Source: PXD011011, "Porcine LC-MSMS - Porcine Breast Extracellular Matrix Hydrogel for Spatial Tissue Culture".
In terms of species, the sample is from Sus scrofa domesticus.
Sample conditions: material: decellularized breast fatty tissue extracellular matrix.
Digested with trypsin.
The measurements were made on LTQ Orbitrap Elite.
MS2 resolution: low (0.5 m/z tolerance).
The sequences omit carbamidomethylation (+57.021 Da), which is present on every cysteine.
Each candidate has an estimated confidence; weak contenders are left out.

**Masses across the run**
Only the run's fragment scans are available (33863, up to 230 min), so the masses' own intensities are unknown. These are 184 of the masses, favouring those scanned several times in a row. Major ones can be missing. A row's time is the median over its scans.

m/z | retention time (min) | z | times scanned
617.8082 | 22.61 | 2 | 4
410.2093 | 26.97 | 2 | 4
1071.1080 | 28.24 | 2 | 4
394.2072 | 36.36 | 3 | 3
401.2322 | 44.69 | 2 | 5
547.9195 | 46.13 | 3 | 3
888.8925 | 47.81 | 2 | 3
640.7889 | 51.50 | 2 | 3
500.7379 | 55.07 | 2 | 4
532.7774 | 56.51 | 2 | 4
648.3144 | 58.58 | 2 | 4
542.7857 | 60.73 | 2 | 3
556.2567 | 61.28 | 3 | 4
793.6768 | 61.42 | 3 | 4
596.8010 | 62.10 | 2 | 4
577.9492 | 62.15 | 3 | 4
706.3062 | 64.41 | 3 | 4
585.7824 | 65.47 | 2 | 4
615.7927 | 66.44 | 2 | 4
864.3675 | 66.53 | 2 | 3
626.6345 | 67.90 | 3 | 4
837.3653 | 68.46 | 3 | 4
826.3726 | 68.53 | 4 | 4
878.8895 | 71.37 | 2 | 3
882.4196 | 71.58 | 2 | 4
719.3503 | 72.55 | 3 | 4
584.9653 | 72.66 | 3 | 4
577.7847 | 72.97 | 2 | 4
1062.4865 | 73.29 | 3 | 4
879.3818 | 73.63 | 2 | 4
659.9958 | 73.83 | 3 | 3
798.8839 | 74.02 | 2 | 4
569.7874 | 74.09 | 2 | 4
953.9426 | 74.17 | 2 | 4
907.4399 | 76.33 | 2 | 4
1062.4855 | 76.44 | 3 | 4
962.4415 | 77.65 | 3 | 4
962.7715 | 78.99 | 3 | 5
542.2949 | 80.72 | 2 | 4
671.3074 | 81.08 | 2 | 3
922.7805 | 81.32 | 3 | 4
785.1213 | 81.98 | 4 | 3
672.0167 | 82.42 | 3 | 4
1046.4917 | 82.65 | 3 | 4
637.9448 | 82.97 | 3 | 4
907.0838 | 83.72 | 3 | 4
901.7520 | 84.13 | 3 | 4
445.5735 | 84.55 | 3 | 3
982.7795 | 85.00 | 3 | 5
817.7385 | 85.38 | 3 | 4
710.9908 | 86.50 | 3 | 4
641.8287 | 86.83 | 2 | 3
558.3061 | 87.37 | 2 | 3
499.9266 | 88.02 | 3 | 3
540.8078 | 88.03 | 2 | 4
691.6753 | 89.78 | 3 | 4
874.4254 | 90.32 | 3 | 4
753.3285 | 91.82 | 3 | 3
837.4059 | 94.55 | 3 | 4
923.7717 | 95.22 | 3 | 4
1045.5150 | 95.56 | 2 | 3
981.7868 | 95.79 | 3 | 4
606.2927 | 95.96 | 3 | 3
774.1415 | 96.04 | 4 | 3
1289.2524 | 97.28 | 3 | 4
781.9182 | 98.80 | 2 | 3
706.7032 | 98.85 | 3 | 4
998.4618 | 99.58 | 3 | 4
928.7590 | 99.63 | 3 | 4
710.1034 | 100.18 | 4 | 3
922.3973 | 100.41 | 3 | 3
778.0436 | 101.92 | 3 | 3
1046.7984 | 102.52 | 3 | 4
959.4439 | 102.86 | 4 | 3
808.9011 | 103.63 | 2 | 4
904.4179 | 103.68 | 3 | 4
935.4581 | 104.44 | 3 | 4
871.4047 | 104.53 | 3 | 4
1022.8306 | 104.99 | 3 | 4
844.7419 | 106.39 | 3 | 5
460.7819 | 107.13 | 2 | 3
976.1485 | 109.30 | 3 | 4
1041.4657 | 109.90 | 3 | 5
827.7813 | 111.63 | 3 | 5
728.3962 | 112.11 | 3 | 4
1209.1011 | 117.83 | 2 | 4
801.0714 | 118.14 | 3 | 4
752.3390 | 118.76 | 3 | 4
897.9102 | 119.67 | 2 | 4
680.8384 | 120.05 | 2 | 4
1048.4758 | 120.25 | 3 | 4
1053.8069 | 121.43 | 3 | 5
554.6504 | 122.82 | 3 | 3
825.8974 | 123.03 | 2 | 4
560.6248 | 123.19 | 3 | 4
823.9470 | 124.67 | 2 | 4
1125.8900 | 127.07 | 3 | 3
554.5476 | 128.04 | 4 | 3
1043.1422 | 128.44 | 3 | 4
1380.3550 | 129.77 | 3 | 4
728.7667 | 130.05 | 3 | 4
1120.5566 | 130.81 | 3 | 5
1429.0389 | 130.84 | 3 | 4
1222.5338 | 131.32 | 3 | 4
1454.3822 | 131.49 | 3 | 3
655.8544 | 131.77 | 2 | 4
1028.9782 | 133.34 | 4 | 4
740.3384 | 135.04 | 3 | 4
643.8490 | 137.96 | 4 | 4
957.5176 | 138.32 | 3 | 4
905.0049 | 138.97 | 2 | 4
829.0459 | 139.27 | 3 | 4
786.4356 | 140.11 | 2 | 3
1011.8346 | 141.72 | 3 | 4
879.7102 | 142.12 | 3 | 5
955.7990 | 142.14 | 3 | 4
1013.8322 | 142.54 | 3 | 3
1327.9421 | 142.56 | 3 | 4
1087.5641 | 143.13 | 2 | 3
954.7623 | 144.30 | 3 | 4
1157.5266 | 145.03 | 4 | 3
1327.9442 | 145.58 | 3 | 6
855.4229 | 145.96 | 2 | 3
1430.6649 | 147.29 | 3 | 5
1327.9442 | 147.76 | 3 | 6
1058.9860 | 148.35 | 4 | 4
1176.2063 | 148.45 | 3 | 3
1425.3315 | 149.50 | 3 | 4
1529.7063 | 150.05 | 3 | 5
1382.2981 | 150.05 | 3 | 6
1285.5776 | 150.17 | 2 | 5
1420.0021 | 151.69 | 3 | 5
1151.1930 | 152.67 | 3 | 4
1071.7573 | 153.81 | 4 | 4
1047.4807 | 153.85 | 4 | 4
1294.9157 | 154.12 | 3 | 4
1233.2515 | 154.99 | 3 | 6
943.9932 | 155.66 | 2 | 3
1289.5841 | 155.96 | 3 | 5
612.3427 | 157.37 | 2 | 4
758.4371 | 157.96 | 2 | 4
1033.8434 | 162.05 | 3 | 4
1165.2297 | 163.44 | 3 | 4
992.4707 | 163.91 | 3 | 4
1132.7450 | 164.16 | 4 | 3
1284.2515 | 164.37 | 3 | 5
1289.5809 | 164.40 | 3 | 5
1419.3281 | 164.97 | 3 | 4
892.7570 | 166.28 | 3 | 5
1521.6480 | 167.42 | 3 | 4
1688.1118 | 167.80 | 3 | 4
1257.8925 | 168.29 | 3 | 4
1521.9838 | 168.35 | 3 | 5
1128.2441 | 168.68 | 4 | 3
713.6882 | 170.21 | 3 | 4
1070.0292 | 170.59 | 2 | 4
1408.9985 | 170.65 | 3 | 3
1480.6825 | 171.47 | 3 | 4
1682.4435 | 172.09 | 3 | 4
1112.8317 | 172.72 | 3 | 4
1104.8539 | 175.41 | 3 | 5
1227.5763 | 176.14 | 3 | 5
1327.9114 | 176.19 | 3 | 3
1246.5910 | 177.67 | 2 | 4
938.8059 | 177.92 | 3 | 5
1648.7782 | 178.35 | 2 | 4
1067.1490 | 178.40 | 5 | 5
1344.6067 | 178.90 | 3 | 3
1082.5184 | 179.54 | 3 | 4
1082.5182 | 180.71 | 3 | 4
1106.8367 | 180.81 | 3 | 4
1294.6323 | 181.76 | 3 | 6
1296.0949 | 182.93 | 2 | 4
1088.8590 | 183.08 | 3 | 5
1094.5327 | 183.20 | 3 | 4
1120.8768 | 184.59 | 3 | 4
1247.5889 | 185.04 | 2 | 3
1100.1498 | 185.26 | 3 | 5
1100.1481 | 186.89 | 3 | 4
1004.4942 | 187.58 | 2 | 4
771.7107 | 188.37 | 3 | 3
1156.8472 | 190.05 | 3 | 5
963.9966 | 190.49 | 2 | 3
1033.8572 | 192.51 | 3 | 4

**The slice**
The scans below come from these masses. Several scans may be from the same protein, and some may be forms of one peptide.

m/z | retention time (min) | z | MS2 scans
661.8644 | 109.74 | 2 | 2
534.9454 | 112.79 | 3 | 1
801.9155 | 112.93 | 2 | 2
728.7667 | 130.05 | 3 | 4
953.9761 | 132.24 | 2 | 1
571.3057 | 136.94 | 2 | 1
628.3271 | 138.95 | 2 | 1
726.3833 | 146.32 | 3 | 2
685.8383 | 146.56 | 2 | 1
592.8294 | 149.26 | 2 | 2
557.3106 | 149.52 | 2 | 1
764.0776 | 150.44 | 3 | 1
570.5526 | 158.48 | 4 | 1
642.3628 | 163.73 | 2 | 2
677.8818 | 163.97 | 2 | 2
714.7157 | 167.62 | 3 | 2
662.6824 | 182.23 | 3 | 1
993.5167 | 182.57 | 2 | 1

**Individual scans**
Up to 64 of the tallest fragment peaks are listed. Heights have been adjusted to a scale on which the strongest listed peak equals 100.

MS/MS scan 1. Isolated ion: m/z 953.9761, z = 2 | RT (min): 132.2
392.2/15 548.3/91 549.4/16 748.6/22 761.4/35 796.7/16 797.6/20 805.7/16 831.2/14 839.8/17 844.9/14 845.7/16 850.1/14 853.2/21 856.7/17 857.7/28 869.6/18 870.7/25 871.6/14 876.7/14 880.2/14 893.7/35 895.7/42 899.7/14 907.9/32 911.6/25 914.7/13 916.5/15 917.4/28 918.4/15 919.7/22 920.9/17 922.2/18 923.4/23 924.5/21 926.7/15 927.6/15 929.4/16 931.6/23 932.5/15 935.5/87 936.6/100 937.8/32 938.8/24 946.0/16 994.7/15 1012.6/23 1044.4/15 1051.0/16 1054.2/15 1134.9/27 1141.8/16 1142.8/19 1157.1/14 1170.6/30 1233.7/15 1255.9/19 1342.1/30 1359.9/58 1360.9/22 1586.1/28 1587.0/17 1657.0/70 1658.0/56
Assignments: 548.3 [y4], 549.4 [y4 iso1], 748.6 [y6], 895.7 [y7], 994.7 [y8], 1012.6 [b9], 1141.8 [y9 or b10-H2O], 1255.9 [y10], 1359.9 [b12], 1360.9 [b12 iso1], 1586.1 [y13 or b14], 1657.0 [y14], 1658.0 [y14 iso1]
Candidate: HIATNDNFVFTVPEFR (confidence 99%)
From: Collagen alpha-3(VI) chain (COL6A3, A0A8D1N6W3)

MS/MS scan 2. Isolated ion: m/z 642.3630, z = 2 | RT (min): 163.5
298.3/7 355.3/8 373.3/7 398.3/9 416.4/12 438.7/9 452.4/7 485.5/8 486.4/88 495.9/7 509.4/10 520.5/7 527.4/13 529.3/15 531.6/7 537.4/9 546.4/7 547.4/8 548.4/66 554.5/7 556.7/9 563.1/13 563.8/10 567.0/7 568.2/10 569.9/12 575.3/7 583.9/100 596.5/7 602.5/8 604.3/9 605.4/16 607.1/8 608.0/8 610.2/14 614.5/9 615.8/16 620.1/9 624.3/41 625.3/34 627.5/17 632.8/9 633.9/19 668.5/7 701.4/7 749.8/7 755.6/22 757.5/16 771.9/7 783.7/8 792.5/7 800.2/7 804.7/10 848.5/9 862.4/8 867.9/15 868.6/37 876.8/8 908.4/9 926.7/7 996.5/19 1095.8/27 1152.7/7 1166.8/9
Assignments: 398.3 [y4-H2O], 416.4 [y4], 509.4 [b5-H2O], 527.4 [b5], 529.3 [y5], 624.3 [b6-H2O], 755.6 [b7], 757.5 [y7], 868.6 [b8], 996.5 [b9], 1095.8 [b10], 1152.7 [y11-H2O], 1166.8 [b11]
Candidate: LDIGQDLIQVAV (confidence 99%)
From: Collagen alpha-3(VI) chain (COL6A3, A0A8D1N6W3)

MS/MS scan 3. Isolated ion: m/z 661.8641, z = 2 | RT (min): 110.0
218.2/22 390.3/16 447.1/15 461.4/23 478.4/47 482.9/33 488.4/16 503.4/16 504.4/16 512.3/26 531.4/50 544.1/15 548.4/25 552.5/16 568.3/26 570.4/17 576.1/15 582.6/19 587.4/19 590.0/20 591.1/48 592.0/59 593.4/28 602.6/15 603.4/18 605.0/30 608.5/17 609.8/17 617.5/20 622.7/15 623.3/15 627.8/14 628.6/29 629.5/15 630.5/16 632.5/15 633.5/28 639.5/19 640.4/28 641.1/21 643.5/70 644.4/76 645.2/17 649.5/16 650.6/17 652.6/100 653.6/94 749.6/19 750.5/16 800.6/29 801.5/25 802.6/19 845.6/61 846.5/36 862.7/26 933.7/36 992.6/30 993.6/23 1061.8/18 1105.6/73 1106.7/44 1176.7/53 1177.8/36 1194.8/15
Assignments: 218.2 [y2], 390.3 [b3], 461.4 [b4 or y4-NH3], 478.4 [y4], 531.4 [y9++], 593.4 [y5], 605.0 [y10++], 749.6 [y6], 845.6 [b7 or y7-NH3], 862.7 [y7], 933.7 [y8], 992.6 [b8], 993.6 [b8 iso1], 1061.8 [y9], 1105.6 [b9], 1106.7 [b9 iso1], 1176.7 [b10], 1177.8 [b10 iso1]
Candidate: NFQAIRDFIAK (confidence 99%)
From: Collagen alpha-3(VI) chain (COL6A3, A0A8D1N6W3)

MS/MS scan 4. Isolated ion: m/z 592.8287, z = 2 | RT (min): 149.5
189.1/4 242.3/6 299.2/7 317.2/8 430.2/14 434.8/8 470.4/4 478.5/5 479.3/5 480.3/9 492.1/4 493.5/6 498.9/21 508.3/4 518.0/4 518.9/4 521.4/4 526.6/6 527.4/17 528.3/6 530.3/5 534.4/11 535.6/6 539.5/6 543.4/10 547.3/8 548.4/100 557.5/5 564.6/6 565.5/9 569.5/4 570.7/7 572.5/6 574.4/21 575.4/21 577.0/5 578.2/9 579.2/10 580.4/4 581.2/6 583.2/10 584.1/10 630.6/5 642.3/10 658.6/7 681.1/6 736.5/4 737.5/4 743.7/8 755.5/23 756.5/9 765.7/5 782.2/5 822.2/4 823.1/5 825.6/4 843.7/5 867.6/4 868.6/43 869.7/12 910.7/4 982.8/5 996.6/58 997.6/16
Compared with scan 2, this peptide measures about 99.07 Da lighter. The peaks in common include that scan's b5, b7, b8 and b9. Shifted by that mass: that scan's y4 to 317.2 (y3 here), y5 to 430.2 (y4 here), y7 to 658.6 (y6 here).
Assignments: 189.1 [y2], 299.2 [y3-H2O], 317.2 [y3], 430.2 [y4], 527.4 [b5], 528.3 [b5 iso1], 543.4 [y5], 584.1 [prec-H2O++], 642.3 [b6], 658.6 [y6], 737.5 [b7-H2O], 755.5 [b7], 756.5 [b7 iso1], 825.6 [y8-H2O], 868.6 [b8], 869.7 [b8 iso1], 996.6 [b9], 997.6 [b9 iso1]
Candidate: LDIGQDLIQVA (confidence 99%)
From: Collagen alpha-3(VI) chain (COL6A3, A0A8D1N6W3)

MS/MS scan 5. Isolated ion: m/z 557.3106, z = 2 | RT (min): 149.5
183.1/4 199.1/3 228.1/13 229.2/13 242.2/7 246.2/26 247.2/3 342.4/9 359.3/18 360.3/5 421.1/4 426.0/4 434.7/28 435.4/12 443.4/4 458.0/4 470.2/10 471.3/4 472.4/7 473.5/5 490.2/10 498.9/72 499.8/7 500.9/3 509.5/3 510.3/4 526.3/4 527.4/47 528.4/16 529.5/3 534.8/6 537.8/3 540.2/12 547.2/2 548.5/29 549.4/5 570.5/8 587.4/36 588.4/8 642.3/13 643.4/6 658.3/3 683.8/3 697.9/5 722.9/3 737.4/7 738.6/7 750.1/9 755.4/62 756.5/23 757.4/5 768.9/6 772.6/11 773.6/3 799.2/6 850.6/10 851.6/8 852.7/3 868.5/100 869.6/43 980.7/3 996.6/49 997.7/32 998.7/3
Against scan 4, the neutral mass is about 71.04 Da lighter. Recurring here: scan 4's b5, b6, b7, b8 and b9. Shifted by that mass: scan 4's y3 to 246.2 (y2 here), y4 to 359.3 (y3 here), y5 to 472.4 (y4 here), y6 to 587.4 (y5 here).
Assignments: 228.1 [y2-H2O], 229.2 [b2], 246.2 [y2], 342.4 [b3], 359.3 [y3], 360.3 [y3 iso1], 472.4 [y4], 510.3 [b5-NH3], 527.4 [b5], 528.4 [b5 iso1], 548.5 [prec-H2O++], 587.4 [y5], 588.4 [y5 iso1], 642.3 [b6], 643.4 [b6 iso1], 737.4 [b7-H2O], 755.4 [b7], 756.5 [b7 iso1], 772.6 [y7], 773.6 [y7 iso1], 850.6 [b8-H2O], 868.5 [b8], 869.6 [b8 iso1], 996.6 [b9], 997.7 [b9 iso1]
Candidate: LDIGQDLIQV (confidence 99%)
From: Collagen alpha-3(VI) chain (COL6A3, A0A8D1N6W3)

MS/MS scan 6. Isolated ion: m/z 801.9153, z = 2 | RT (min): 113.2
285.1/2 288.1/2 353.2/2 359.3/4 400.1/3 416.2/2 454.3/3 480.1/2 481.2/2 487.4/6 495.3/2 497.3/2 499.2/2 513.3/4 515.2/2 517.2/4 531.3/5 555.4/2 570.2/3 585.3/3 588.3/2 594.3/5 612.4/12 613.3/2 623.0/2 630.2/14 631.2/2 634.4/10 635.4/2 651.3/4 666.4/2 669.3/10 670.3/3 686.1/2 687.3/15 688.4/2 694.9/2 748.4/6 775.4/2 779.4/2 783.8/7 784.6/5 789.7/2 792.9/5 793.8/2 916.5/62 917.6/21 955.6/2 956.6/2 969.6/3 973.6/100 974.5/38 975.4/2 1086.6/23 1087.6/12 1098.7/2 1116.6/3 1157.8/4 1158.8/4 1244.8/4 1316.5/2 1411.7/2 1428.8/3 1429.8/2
Assignments: 288.1 [y2], 487.4 [y4], 499.2 [b6-H2O], 517.2 [b6], 612.4 [b7-H2O], 613.3 [b7-H2O iso1], 623.0 [y12++], 630.2 [b7], 631.2 [b7 iso1], 634.4 [y5], 635.4 [y5 iso1], 666.4 [y13++], 669.3 [b8-H2O], 670.3 [b8-H2O iso1], 687.3 [b8], 688.4 [b8 iso1], 694.9 [y14++], 748.4 [y6], 916.5 [y8], 917.6 [y8 iso1], 956.6 [y9-NH3], 969.6 [b11], 973.6 [y9], 974.5 [y9 iso1], 1086.6 [y10], 1087.6 [y10 iso1], 1116.6 [b12], 1157.8 [y11], 1428.8 [b15], 1429.8 [b15 iso1]
Candidate: VDGSSALGPANFQAIR (confidence 99%)
From: Collagen alpha-3(VI) chain (COL6A3, A0A8D1N6W3)

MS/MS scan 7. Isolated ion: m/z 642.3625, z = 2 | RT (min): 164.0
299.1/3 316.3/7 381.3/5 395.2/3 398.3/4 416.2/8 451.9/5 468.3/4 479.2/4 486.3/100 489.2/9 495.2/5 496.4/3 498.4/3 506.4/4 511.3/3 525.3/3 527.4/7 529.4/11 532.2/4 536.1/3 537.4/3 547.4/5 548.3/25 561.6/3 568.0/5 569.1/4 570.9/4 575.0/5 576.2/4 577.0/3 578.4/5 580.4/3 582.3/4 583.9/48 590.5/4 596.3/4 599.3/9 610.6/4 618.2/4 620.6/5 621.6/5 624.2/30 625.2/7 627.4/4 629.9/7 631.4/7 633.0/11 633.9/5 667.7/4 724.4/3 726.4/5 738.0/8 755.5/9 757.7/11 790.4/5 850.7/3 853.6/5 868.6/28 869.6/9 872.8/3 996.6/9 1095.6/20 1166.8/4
Same precursor as scan 2. Recurring here: that scan's b5, b7, b8, b9, b10, b11, y5 and y7.
Assignments: 381.3 [b4-H2O], 398.3 [y4-H2O], 511.3 [y5-H2O], 527.4 [b5], 529.4 [y5], 624.2 [b6-H2O], 625.2 [b6-H2O iso1], 755.5 [b7], 757.7 [y7], 868.6 [b8], 869.6 [b8 iso1], 996.6 [b9], 1095.6 [b10], 1166.8 [b11]
Candidate: LDIGQDLIQVAV (confidence 99%)
From: Collagen alpha-3(VI) chain (COL6A3, A0A8D1N6W3)

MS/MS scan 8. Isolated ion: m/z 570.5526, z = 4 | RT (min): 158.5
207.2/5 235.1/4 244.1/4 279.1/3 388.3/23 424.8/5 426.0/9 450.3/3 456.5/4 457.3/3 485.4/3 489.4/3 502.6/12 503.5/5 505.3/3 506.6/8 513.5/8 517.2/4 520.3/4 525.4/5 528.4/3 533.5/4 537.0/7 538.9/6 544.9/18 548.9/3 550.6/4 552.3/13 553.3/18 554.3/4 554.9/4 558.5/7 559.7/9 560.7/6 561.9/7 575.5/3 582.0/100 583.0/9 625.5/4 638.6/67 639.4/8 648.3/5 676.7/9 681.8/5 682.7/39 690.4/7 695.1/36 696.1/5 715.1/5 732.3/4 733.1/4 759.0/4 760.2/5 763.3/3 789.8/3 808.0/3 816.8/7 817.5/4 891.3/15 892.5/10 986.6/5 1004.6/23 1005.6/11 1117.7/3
Assignments: 207.2 [a2], 235.1 [b2], 388.3 [y10+++], 426.0 [y11+++], 506.6 [y13+++], 544.9 [y14+++], 559.7 [b10++], 582.0 [y10++], 638.6 [y11++], 648.3 [b6], 682.7 [y18+++], 690.4 [y6], 695.1 [y12++], 759.0 [y13++], 763.3 [b7], 891.3 [b8], 1004.6 [b9], 1005.6 [b9 iso1], 1117.7 [b10]
Candidate: SFGDLQDQLLPYIVGIAHRH (confidence 99%)
From: Collagen alpha-3(VI) chain (COL6A3, A0A8D1N6W3)

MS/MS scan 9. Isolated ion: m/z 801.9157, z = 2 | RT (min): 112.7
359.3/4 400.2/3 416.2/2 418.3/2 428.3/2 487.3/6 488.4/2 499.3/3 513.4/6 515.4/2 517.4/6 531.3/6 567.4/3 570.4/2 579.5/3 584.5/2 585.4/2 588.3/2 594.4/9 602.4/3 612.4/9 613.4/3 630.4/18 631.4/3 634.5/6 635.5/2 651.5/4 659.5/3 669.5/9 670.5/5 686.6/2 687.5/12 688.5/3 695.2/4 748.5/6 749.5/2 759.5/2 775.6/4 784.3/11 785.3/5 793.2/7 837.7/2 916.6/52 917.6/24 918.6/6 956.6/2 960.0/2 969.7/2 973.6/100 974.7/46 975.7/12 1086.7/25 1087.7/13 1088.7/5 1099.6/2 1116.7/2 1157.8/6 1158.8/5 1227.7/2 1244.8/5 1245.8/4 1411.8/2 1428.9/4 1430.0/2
Same precursor as scan 6. The peaks in common include scan 6's b15, y5, y6, y8, y9, y10, y11 and y14++.
Assignments: 428.3 [b5-H2O], 499.3 [b6-H2O], 517.4 [b6], 579.5 [y11++], 602.4 [a7], 612.4 [b7-H2O], 630.4 [b7], 631.4 [b7 iso1], 634.5 [y5], 635.5 [y5 iso1], 659.5 [a8], 669.5 [b8-H2O], 670.5 [b8-H2O iso1], 687.5 [b8], 688.5 [b8 iso1], 695.2 [y14++], 748.5 [y6], 749.5 [y6 iso1], 784.3 [b9], 785.3 [b9 iso1], 916.6 [y8], 917.6 [y8 iso1], 969.7 [b11], 973.6 [y9], 974.7 [y9 iso1], 1086.7 [y10], 1087.7 [y10 iso1], 1099.6 [b12-NH3], 1116.7 [b12], 1157.8 [y11], 1158.8 [y11 iso1], 1411.8 [b15-NH3], 1428.9 [b15], 1430.0 [b15 iso1]
Candidate: VDGSSALGPANFQAIR (confidence 99%)
From: Collagen alpha-3(VI) chain (COL6A3, A0A8D1N6W3)

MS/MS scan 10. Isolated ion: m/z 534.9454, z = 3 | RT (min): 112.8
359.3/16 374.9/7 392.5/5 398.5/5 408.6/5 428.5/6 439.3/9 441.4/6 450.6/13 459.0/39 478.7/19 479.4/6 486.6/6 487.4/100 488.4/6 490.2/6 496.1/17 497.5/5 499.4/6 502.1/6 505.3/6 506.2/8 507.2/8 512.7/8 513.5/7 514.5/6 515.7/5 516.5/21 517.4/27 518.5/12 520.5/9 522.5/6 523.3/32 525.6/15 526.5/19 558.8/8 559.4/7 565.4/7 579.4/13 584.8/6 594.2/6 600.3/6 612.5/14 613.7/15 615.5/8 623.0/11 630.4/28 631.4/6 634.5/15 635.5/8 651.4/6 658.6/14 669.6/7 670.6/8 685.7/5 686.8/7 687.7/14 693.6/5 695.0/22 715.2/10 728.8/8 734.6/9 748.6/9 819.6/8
The same neutral mass as scan 6, in a different charge state and at about the same time. Shared peaks include scan 6's b6, b7, y4, y5, y6 and y14++.
Assignments: 359.3 [y3 or b4], 459.0 [y8++], 487.4 [y4], 488.4 [y4 iso1], 499.4 [b6-H2O], 517.4 [b6], 518.5 [b6 iso1], 579.4 [y11++], 612.5 [b7-H2O], 623.0 [y12++ or b13++], 630.4 [b7], 631.4 [b7 iso1], 634.5 [y5], 635.5 [y5 iso1], 658.6 [b14++], 695.0 [y14++], 715.2 [b15++], 748.6 [y6], 819.6 [y7]
Candidate: VDGSSALGPANFQAIR (confidence 99%)
From: Collagen alpha-3(VI) chain (COL6A3, A0A8D1N6W3)

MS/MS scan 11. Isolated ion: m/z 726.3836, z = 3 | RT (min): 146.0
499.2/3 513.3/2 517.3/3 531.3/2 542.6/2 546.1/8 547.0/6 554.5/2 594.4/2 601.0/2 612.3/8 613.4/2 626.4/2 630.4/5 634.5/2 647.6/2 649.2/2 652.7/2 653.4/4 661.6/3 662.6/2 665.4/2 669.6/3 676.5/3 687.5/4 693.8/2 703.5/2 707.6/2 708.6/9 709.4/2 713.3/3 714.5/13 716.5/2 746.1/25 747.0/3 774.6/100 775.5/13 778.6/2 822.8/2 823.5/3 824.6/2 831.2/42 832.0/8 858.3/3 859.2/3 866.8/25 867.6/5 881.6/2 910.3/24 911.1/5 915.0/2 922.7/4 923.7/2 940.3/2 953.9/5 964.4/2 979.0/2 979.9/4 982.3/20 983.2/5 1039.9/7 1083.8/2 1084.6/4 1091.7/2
Against scan 9, the neutral mass is about 574.31 Da heavier. The peaks in common include that scan's b6 and b7. Moved by the same mass, divided by the ion's charge: scan 9's y11++ to 866.8 (y16++ here), y14++ to 982.3 (y19++ here).
Assignments: 499.2 [b6-H2O], 517.3 [b6], 612.3 [b7-H2O], 613.4 [b7-H2O iso1], 630.4 [b7], 746.1 [y13++], 774.6 [y14++], 831.2 [y15++], 866.8 [y16++], 910.3 [y17++], 982.3 [y19++]
Candidate: VDGSSALGPANFQAIRDFIAK (confidence 99%)
From: Collagen alpha-3(VI) chain (COL6A3, A0A8D1N6W3)

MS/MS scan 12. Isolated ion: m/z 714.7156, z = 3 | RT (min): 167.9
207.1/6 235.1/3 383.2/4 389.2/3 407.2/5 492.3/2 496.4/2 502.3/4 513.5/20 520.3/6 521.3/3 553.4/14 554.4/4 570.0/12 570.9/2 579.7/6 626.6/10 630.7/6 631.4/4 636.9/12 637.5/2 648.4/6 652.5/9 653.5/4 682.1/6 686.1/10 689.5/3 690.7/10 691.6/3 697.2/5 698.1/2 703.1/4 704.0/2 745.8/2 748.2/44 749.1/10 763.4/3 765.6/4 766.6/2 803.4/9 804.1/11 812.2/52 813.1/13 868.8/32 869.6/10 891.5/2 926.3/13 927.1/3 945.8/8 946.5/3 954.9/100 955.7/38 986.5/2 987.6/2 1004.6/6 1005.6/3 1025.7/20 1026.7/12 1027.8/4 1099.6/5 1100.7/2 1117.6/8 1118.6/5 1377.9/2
Compared with scan 8, this peptide measures about 137.06 Da lighter. Recurring here: that scan's b2, b6, b7, b8, b9 and b10. Shifted by that mass, divided by the ion's charge: scan 8's y6 to 553.4 (y5 here), y10++ to 513.5 (y9++ here), y11++ to 570.0 (y10++ here), y12++ to 626.6 (y11++ here), y13++ to 690.7 (y12++ here).
Assignments: 207.1 [a2], 235.1 [b2], 383.2 [y3], 389.2 [b4-H2O], 407.2 [b4], 496.4 [y4], 502.3 [b5-H2O], 513.5 [y9++], 520.3 [b5], 521.3 [b5 iso1], 553.4 [y5], 554.4 [y5 iso1], 570.0 [y10++], 626.6 [y11++], 636.9 [y17+++], 648.4 [b6], 652.5 [y6], 653.5 [y6 iso1], 686.1 [y18+++], 689.5 [b12++], 690.7 [y12++], 748.2 [y13++], 763.4 [b7], 765.6 [y7], 766.6 [y7 iso1], 812.2 [y14++], 868.8 [y15++], 891.5 [b8], 926.3 [y16++], 954.9 [y17++], 986.5 [b9-H2O], 1004.6 [b9], 1005.6 [b9 iso1], 1025.7 [y9], 1026.7 [y9 iso1], 1099.6 [b10-H2O], 1100.7 [b10-H2O iso1], 1117.6 [b10], 1118.6 [b10 iso1], 1377.9 [b12]
Candidate: SFGDLQDQLLPYIVGIAHR (confidence 99%)
From: Collagen alpha-3(VI) chain (COL6A3, A0A8D1N6W3)

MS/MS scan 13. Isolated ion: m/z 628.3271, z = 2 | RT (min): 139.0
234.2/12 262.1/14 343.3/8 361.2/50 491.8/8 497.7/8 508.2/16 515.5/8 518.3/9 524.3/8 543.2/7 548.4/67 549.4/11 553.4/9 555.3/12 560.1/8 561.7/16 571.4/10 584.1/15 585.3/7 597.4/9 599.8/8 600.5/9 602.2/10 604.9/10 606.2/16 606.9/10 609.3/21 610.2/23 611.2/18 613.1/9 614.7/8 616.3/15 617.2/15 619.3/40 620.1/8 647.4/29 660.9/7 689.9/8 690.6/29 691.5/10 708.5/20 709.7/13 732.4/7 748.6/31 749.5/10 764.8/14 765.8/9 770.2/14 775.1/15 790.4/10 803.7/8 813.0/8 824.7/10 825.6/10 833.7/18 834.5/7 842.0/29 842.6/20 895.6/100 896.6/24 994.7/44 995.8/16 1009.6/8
Compared with scan 1, this peptide measures about 651.30 Da lighter. The peaks in common include that scan's y4, y6, y7 and y8. Shifted by that mass: scan 1's b9 to 361.2 (b3 here), b12 to 708.5 (b6 here).
Assignments: 234.2 [a2], 262.1 [b2], 343.3 [b3-H2O], 361.2 [b3], 508.2 [b4], 548.4 [y4], 549.4 [y4 iso1], 571.4 [y9++], 609.3 [b5], 619.3 [prec-H2O++], 647.4 [y5], 708.5 [b6], 748.6 [y6], 749.5 [y6 iso1], 895.6 [y7], 896.6 [y7 iso1], 994.7 [y8], 995.8 [y8 iso1]
Candidate: NFVFTVPEFR (confidence 99%)
From: Collagen alpha-3(VI) chain (COL6A3, A0A8D1N6W3)

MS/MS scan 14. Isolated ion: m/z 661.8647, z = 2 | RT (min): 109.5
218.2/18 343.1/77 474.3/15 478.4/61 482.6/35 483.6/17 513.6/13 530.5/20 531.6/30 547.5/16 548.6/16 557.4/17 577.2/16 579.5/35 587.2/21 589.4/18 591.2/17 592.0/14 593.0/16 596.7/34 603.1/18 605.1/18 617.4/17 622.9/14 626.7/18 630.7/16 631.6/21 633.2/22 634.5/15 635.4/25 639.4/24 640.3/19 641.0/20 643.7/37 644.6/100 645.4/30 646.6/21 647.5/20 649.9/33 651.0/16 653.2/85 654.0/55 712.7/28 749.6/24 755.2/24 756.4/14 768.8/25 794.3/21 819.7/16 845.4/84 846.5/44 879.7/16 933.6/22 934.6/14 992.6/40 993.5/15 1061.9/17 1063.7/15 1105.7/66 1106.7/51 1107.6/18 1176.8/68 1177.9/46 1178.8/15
The same precursor as scan 3. Shared peaks include that scan's b9, b10, y2, y4, y6, y8, y9++ and y10++.
Assignments: 218.2 [y2], 478.4 [y4], 531.6 [y9++], 557.4 [b5-NH3], 605.1 [y10++], 653.2 [prec-H2O++], 749.6 [y6], 845.4 [b7], 846.5 [b7 iso1], 933.6 [y8], 934.6 [y8 iso1], 992.6 [b8], 993.5 [b8 iso1], 1105.7 [b9], 1106.7 [b9 iso1], 1176.8 [b10], 1177.9 [b10 iso1]
Candidate: NFQAIRDFIAK (confidence 99%)
From: Collagen alpha-3(VI) chain (COL6A3, A0A8D1N6W3)

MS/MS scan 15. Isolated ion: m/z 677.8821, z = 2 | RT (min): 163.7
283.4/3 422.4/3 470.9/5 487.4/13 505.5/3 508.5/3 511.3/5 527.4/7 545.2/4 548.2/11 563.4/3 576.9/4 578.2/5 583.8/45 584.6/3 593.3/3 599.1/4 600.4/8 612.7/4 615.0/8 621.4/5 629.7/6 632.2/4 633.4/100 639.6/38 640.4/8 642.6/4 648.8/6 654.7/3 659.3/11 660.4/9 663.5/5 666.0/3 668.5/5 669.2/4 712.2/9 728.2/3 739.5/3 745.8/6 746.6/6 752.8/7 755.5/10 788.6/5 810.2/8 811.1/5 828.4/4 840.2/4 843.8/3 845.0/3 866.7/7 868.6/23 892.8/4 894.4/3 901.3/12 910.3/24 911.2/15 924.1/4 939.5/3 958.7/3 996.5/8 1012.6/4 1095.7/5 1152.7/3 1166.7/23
Relative to scan 2, this peptide measures about 71.04 Da heavier. Shared peaks include scan 2's b5, b7, b8, b10 and b11. Shifted by that mass: scan 2's y4 to 487.4 (y5 here), y5 to 600.4 (y6 here).
Assignments: 487.4 [y5], 527.4 [b5], 600.4 [y6], 755.5 [b7], 868.6 [b8], 1095.7 [b10], 1166.7 [b11]
Candidate: LDIGQDLIQVAVA (confidence 99%)
From: Collagen alpha-3(VI) chain (COL6A3, A0A8D1N6W3)

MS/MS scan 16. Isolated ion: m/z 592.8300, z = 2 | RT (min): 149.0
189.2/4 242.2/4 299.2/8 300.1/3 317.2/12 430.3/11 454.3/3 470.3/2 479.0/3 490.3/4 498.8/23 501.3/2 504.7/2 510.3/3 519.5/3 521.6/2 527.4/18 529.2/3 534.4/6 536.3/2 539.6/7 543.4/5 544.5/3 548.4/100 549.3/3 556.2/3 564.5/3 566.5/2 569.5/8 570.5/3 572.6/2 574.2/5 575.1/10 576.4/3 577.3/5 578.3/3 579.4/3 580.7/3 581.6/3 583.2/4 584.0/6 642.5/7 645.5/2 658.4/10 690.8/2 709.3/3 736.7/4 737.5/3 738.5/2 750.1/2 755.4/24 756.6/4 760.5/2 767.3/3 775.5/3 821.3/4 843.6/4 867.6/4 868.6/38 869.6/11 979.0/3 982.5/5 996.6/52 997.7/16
The same precursor as scan 4. Shared peaks include that scan's b7, b8, b9, y2, y3, y4, y5 and y6.
Assignments: 189.2 [y2], 317.2 [y3], 430.3 [y4], 510.3 [b5-NH3], 527.4 [b5], 543.4 [y5], 642.5 [b6], 658.4 [y6], 755.4 [b7], 756.6 [b7 iso1], 843.6 [y8], 868.6 [b8], 869.6 [b8 iso1], 996.6 [b9], 997.7 [b9 iso1]
Candidate: LDIGQDLIQVA (confidence 99%)
From: Collagen alpha-3(VI) chain (COL6A3, A0A8D1N6W3)

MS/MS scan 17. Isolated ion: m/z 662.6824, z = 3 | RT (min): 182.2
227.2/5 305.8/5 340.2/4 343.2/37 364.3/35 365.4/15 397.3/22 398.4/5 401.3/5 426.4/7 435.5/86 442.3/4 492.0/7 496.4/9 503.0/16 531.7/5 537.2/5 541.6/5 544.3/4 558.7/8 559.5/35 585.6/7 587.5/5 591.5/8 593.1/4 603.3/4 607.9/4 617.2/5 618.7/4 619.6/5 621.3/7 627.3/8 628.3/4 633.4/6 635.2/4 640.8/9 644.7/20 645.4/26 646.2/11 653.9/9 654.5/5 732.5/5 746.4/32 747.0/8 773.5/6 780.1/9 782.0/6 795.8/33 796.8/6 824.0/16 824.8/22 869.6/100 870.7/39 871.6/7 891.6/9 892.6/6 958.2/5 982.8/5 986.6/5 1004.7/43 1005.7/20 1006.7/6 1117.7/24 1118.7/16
Relative to scan 12, the neutral mass is about 156.10 Da lighter. Recurring here: that scan's b8, b9 and b10. Shifted by that mass: that scan's y3 to 227.2 (y2 here), y4 to 340.2 (y3 here), y5 to 397.3 (y4 here), y6 to 496.4 (y5 here), y9 to 869.6 (y8 here).
Assignments: 227.2 [y2], 340.2 [y3], 397.3 [y4], 398.4 [y4 iso1], 435.5 [y8++], 492.0 [y9++], 496.4 [y5], 503.0 [b9++], 559.5 [b10++], 591.5 [y6-H2O], 607.9 [b11++], 795.8 [b14++], 824.0 [b15++], 869.6 [y8], 870.7 [y8 iso1], 891.6 [b8], 892.6 [b8 iso1], 982.8 [y9], 986.6 [b9-H2O], 1004.7 [b9], 1005.7 [b9 iso1], 1117.7 [b10], 1118.7 [b10 iso1]
Candidate: SFGDLQDQLLPYIVGIAH (confidence 90%)
From: Collagen alpha-3(VI) chain (COL6A3, A0A8D1N6W3)

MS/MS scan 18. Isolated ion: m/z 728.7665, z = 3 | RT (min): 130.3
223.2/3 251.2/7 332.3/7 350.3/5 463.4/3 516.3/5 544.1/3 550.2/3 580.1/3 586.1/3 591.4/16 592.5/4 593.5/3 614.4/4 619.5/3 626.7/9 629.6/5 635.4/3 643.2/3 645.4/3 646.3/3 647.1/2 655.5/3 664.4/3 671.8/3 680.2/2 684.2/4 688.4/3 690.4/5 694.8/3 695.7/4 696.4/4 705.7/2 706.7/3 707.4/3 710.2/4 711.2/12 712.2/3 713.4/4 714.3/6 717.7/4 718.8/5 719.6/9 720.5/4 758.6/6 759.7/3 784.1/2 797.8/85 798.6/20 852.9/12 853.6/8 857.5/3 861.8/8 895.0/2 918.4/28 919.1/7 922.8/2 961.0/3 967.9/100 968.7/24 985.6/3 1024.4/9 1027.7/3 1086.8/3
Assignments: 223.2 [a2], 251.2 [b2], 332.3 [b3-H2O], 350.3 [b3], 463.4 [b4], 516.3 [y4], 544.1 [y9++], 591.4 [b5], 592.5 [b5 iso1], 645.4 [y5], 664.4 [b12++], 758.6 [y6], 759.7 [y6 iso1], 797.8 [y14++], 852.9 [y15-H2O++ or y15-NH3++], 857.5 [y7], 918.4 [y16++], 967.9 [y17++], 985.6 [y8], 1024.4 [y18++], 1086.8 [y9]
Candidate: HIVLQPPTIVTQVIEVNKR (confidence 99%)
From: Collagen alpha-3(VI) chain (COL6A3, A0A8D1N6W3)

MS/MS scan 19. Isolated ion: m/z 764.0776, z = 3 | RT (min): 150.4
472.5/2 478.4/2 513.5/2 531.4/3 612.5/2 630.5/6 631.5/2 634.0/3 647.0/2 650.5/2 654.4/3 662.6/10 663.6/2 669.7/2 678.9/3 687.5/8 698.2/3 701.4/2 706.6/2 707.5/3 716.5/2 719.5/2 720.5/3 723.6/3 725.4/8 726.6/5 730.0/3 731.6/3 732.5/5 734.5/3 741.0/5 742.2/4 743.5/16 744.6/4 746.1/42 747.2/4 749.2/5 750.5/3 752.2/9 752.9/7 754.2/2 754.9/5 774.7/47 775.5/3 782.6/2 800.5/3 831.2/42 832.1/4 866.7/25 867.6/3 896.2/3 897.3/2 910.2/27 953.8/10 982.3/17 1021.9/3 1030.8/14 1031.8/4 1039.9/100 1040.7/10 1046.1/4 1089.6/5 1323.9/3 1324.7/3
Relative to scan 11, this peptide measures about 113.08 Da heavier. The peaks in common include scan 11's y13++, y14++, y15++, y16++, y17++ and y19++. Shifted by that mass: scan 11's b6 to 630.5 (b7 here), b7 to 743.5 (b8 here).
Assignments: 478.4 [y4], 630.5 [b7], 631.5 [b7 iso1], 725.4 [b8-H2O], 726.6 [b8-H2O iso1], 743.5 [b8], 744.6 [b8 iso1], 746.1 [y13++], 774.7 [y14++], 800.5 [b9], 831.2 [y15++], 866.7 [y16++], 910.2 [y17++], 953.8 [y18++], 982.3 [y19++], 1030.8 [y20-H2O++], 1039.9 [y20++]
Candidate: LVDGSSALGPANFQAIRDFIAK (confidence 99%)
From: Collagen alpha-3(VI) chain (COL6A3, A0A8D1N6W3)

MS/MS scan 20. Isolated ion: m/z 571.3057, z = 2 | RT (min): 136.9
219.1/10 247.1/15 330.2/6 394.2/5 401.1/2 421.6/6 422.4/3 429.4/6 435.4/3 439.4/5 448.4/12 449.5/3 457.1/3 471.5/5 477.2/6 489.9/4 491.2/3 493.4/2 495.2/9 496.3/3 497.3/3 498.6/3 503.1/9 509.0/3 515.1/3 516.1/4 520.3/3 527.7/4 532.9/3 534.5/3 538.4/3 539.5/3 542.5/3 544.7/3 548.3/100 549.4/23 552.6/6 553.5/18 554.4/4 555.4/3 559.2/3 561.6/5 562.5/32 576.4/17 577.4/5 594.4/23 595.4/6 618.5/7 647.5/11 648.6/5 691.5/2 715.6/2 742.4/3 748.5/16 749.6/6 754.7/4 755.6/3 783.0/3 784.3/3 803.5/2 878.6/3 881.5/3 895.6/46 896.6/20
Relative to scan 13, the neutral mass is about 114.04 Da lighter. Recurring here: scan 13's y4, y5, y6 and y7. Moved by the same mass: scan 13's b3 to 247.1 (b2 here), b4 to 394.2 (b3 here), b5 to 495.2 (b4 here), b6 to 594.4 (b5 here).
Assignments: 219.1 [a2], 247.1 [b2], 394.2 [b3], 448.4 [y7++], 477.2 [b4-H2O], 495.2 [b4], 496.3 [b4 iso1], 548.3 [y4], 549.4 [y4 iso1], 562.5 [prec-H2O++], 576.4 [b5-H2O], 577.4 [b5-H2O iso1], 594.4 [b5], 595.4 [b5 iso1], 647.5 [y5], 648.6 [y5 iso1], 691.5 [b6], 748.5 [y6], 749.6 [y6 iso1], 895.6 [y7], 896.6 [y7 iso1]
Candidate: FVFTVPEFR (confidence 99%)
From: Collagen alpha-3(VI) chain (COL6A3, A0A8D1N6W3)

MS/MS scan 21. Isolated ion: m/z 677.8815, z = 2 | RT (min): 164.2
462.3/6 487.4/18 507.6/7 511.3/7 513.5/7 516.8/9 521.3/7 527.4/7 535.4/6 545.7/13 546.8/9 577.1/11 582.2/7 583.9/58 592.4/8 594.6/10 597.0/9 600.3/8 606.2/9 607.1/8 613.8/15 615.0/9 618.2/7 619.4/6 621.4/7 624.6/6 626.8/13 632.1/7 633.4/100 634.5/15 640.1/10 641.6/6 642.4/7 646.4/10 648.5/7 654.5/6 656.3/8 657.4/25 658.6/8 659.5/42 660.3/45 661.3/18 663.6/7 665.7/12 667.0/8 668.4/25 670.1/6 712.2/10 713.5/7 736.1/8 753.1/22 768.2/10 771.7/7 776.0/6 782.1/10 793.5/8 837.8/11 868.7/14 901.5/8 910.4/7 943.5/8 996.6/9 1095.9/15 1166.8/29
The same precursor as scan 15. Shared peaks include scan 15's b5, b8, b10, b11, y5 and y6.
Assignments: 487.4 [y5], 527.4 [b5], 600.3 [y6], 624.6 [b6-H2O], 642.4 [b6], 713.5 [y7], 868.7 [b8], 996.6 [b9], 1095.9 [b10], 1166.8 [b11]
Candidate: LDIGQDLIQVAVA (confidence 90%)
From: Collagen alpha-3(VI) chain (COL6A3, A0A8D1N6W3)

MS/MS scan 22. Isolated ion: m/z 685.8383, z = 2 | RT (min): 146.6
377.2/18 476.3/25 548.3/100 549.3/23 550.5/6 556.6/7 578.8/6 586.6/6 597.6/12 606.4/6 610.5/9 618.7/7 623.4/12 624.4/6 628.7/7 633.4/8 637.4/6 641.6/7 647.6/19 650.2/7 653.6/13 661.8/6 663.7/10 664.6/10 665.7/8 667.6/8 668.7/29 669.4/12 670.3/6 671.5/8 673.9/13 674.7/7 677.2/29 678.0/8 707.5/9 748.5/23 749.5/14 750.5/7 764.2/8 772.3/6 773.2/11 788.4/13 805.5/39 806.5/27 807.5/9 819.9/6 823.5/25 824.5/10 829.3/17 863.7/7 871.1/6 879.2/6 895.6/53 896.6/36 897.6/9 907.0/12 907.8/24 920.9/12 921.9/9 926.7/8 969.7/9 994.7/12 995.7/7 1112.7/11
Against scan 13, the neutral mass is about 115.02 Da heavier. Shared peaks include that scan's y4, y5, y6, y7 and y8. Shifted by that mass, divided by the ion's charge: that scan's b2 to 377.2 (b3 here), b3 to 476.3 (b4 here), b4 to 623.4 (b5 here), b6 to 823.5 (b7 here), y9++ to 628.7 (y10++ here).
Assignments: 377.2 [b3], 476.3 [b4], 548.3 [y4], 549.3 [y4 iso1], 606.4 [b5-NH3], 623.4 [b5], 624.4 [b5 iso1], 628.7 [y10++], 647.6 [y5], 677.2 [prec-H2O++], 707.5 [b6-NH3], 748.5 [y6], 749.5 [y6 iso1], 805.5 [b7-H2O], 823.5 [b7], 824.5 [b7 iso1], 895.6 [y7], 896.6 [y7 iso1], 994.7 [y8], 995.7 [y8 iso1]
Candidate: DNFVFTVPEFR (confidence 99%)
From: Collagen alpha-3(VI) chain (COL6A3, A0A8D1N6W3)

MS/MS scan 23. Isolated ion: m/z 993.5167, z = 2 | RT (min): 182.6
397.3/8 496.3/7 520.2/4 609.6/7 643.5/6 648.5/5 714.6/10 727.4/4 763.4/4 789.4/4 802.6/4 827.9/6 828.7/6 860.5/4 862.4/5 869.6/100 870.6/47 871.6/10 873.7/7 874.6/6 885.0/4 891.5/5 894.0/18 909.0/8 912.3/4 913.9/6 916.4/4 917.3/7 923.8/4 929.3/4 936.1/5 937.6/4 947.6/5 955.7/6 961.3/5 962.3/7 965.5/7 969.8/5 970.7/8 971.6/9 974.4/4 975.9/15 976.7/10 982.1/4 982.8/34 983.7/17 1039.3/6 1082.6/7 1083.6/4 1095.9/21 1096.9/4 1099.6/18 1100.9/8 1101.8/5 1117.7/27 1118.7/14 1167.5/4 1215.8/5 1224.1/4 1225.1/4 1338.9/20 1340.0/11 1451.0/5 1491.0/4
Same neutral mass as scan 17, at another charge and at about the same time. Shared peaks include scan 17's b8, b10, y4, y8 and y9.
Assignments: 397.3 [y4], 609.6 [y6], 648.5 [b6], 763.4 [b7], 869.6 [y8], 870.6 [y8 iso1], 891.5 [b8], 982.8 [y9], 983.7 [y9 iso1], 1095.9 [y10], 1096.9 [y10 iso1], 1099.6 [b10-H2O], 1117.7 [b10], 1118.7 [b10 iso1], 1338.9 [y12], 1340.0 [y12 iso1], 1491.0 [b13]
Candidate: SFGDLQDQLLPYIVGIAH (confidence 99%)
From: Collagen alpha-3(VI) chain (COL6A3, A0A8D1N6W3)

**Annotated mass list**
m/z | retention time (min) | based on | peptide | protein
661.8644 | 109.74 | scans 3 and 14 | NFQAIRDFIAK | COL6A3
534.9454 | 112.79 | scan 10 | VDGSSALGPANFQAIR | COL6A3
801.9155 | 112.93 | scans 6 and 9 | VDGSSALGPANFQAIR | COL6A3
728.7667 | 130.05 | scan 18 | HIVLQPPTIVTQVIEVNKR | COL6A3
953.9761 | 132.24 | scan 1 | HIATNDNFVFTVPEFR | COL6A3
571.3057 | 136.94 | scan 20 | FVFTVPEFR | COL6A3
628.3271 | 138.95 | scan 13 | NFVFTVPEFR | COL6A3
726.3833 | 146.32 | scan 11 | VDGSSALGPANFQAIRDFIAK | COL6A3
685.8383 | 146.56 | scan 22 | DNFVFTVPEFR | COL6A3
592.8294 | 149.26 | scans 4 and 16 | LDIGQDLIQVA | COL6A3
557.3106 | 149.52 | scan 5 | LDIGQDLIQV | COL6A3
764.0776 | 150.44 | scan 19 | LVDGSSALGPANFQAIRDFIAK | COL6A3
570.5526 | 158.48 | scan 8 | SFGDLQDQLLPYIVGIAHRH | COL6A3
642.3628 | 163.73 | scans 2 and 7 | LDIGQDLIQVAV | COL6A3
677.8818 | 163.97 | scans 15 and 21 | LDIGQDLIQVAVA | COL6A3
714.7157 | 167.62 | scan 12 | SFGDLQDQLLPYIVGIAHR | COL6A3
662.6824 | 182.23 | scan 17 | SFGDLQDQLLPYIVGIAH | COL6A3
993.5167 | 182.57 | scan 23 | SFGDLQDQLLPYIVGIAH | COL6A3

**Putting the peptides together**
- Scans 1, 2, 3, 4, 5, 6, 7, 8, 9, 10, 11, 12, 13, 14, 15, 16, 17, 18, 19, 20, 21, 22 and 23: 16 peptides of Collagen alpha-3(VI) chain (COL6A3, A0A8D1N6W3). These scans cover residues 184-237, 242-263 and 268-280 of its 2917 residues.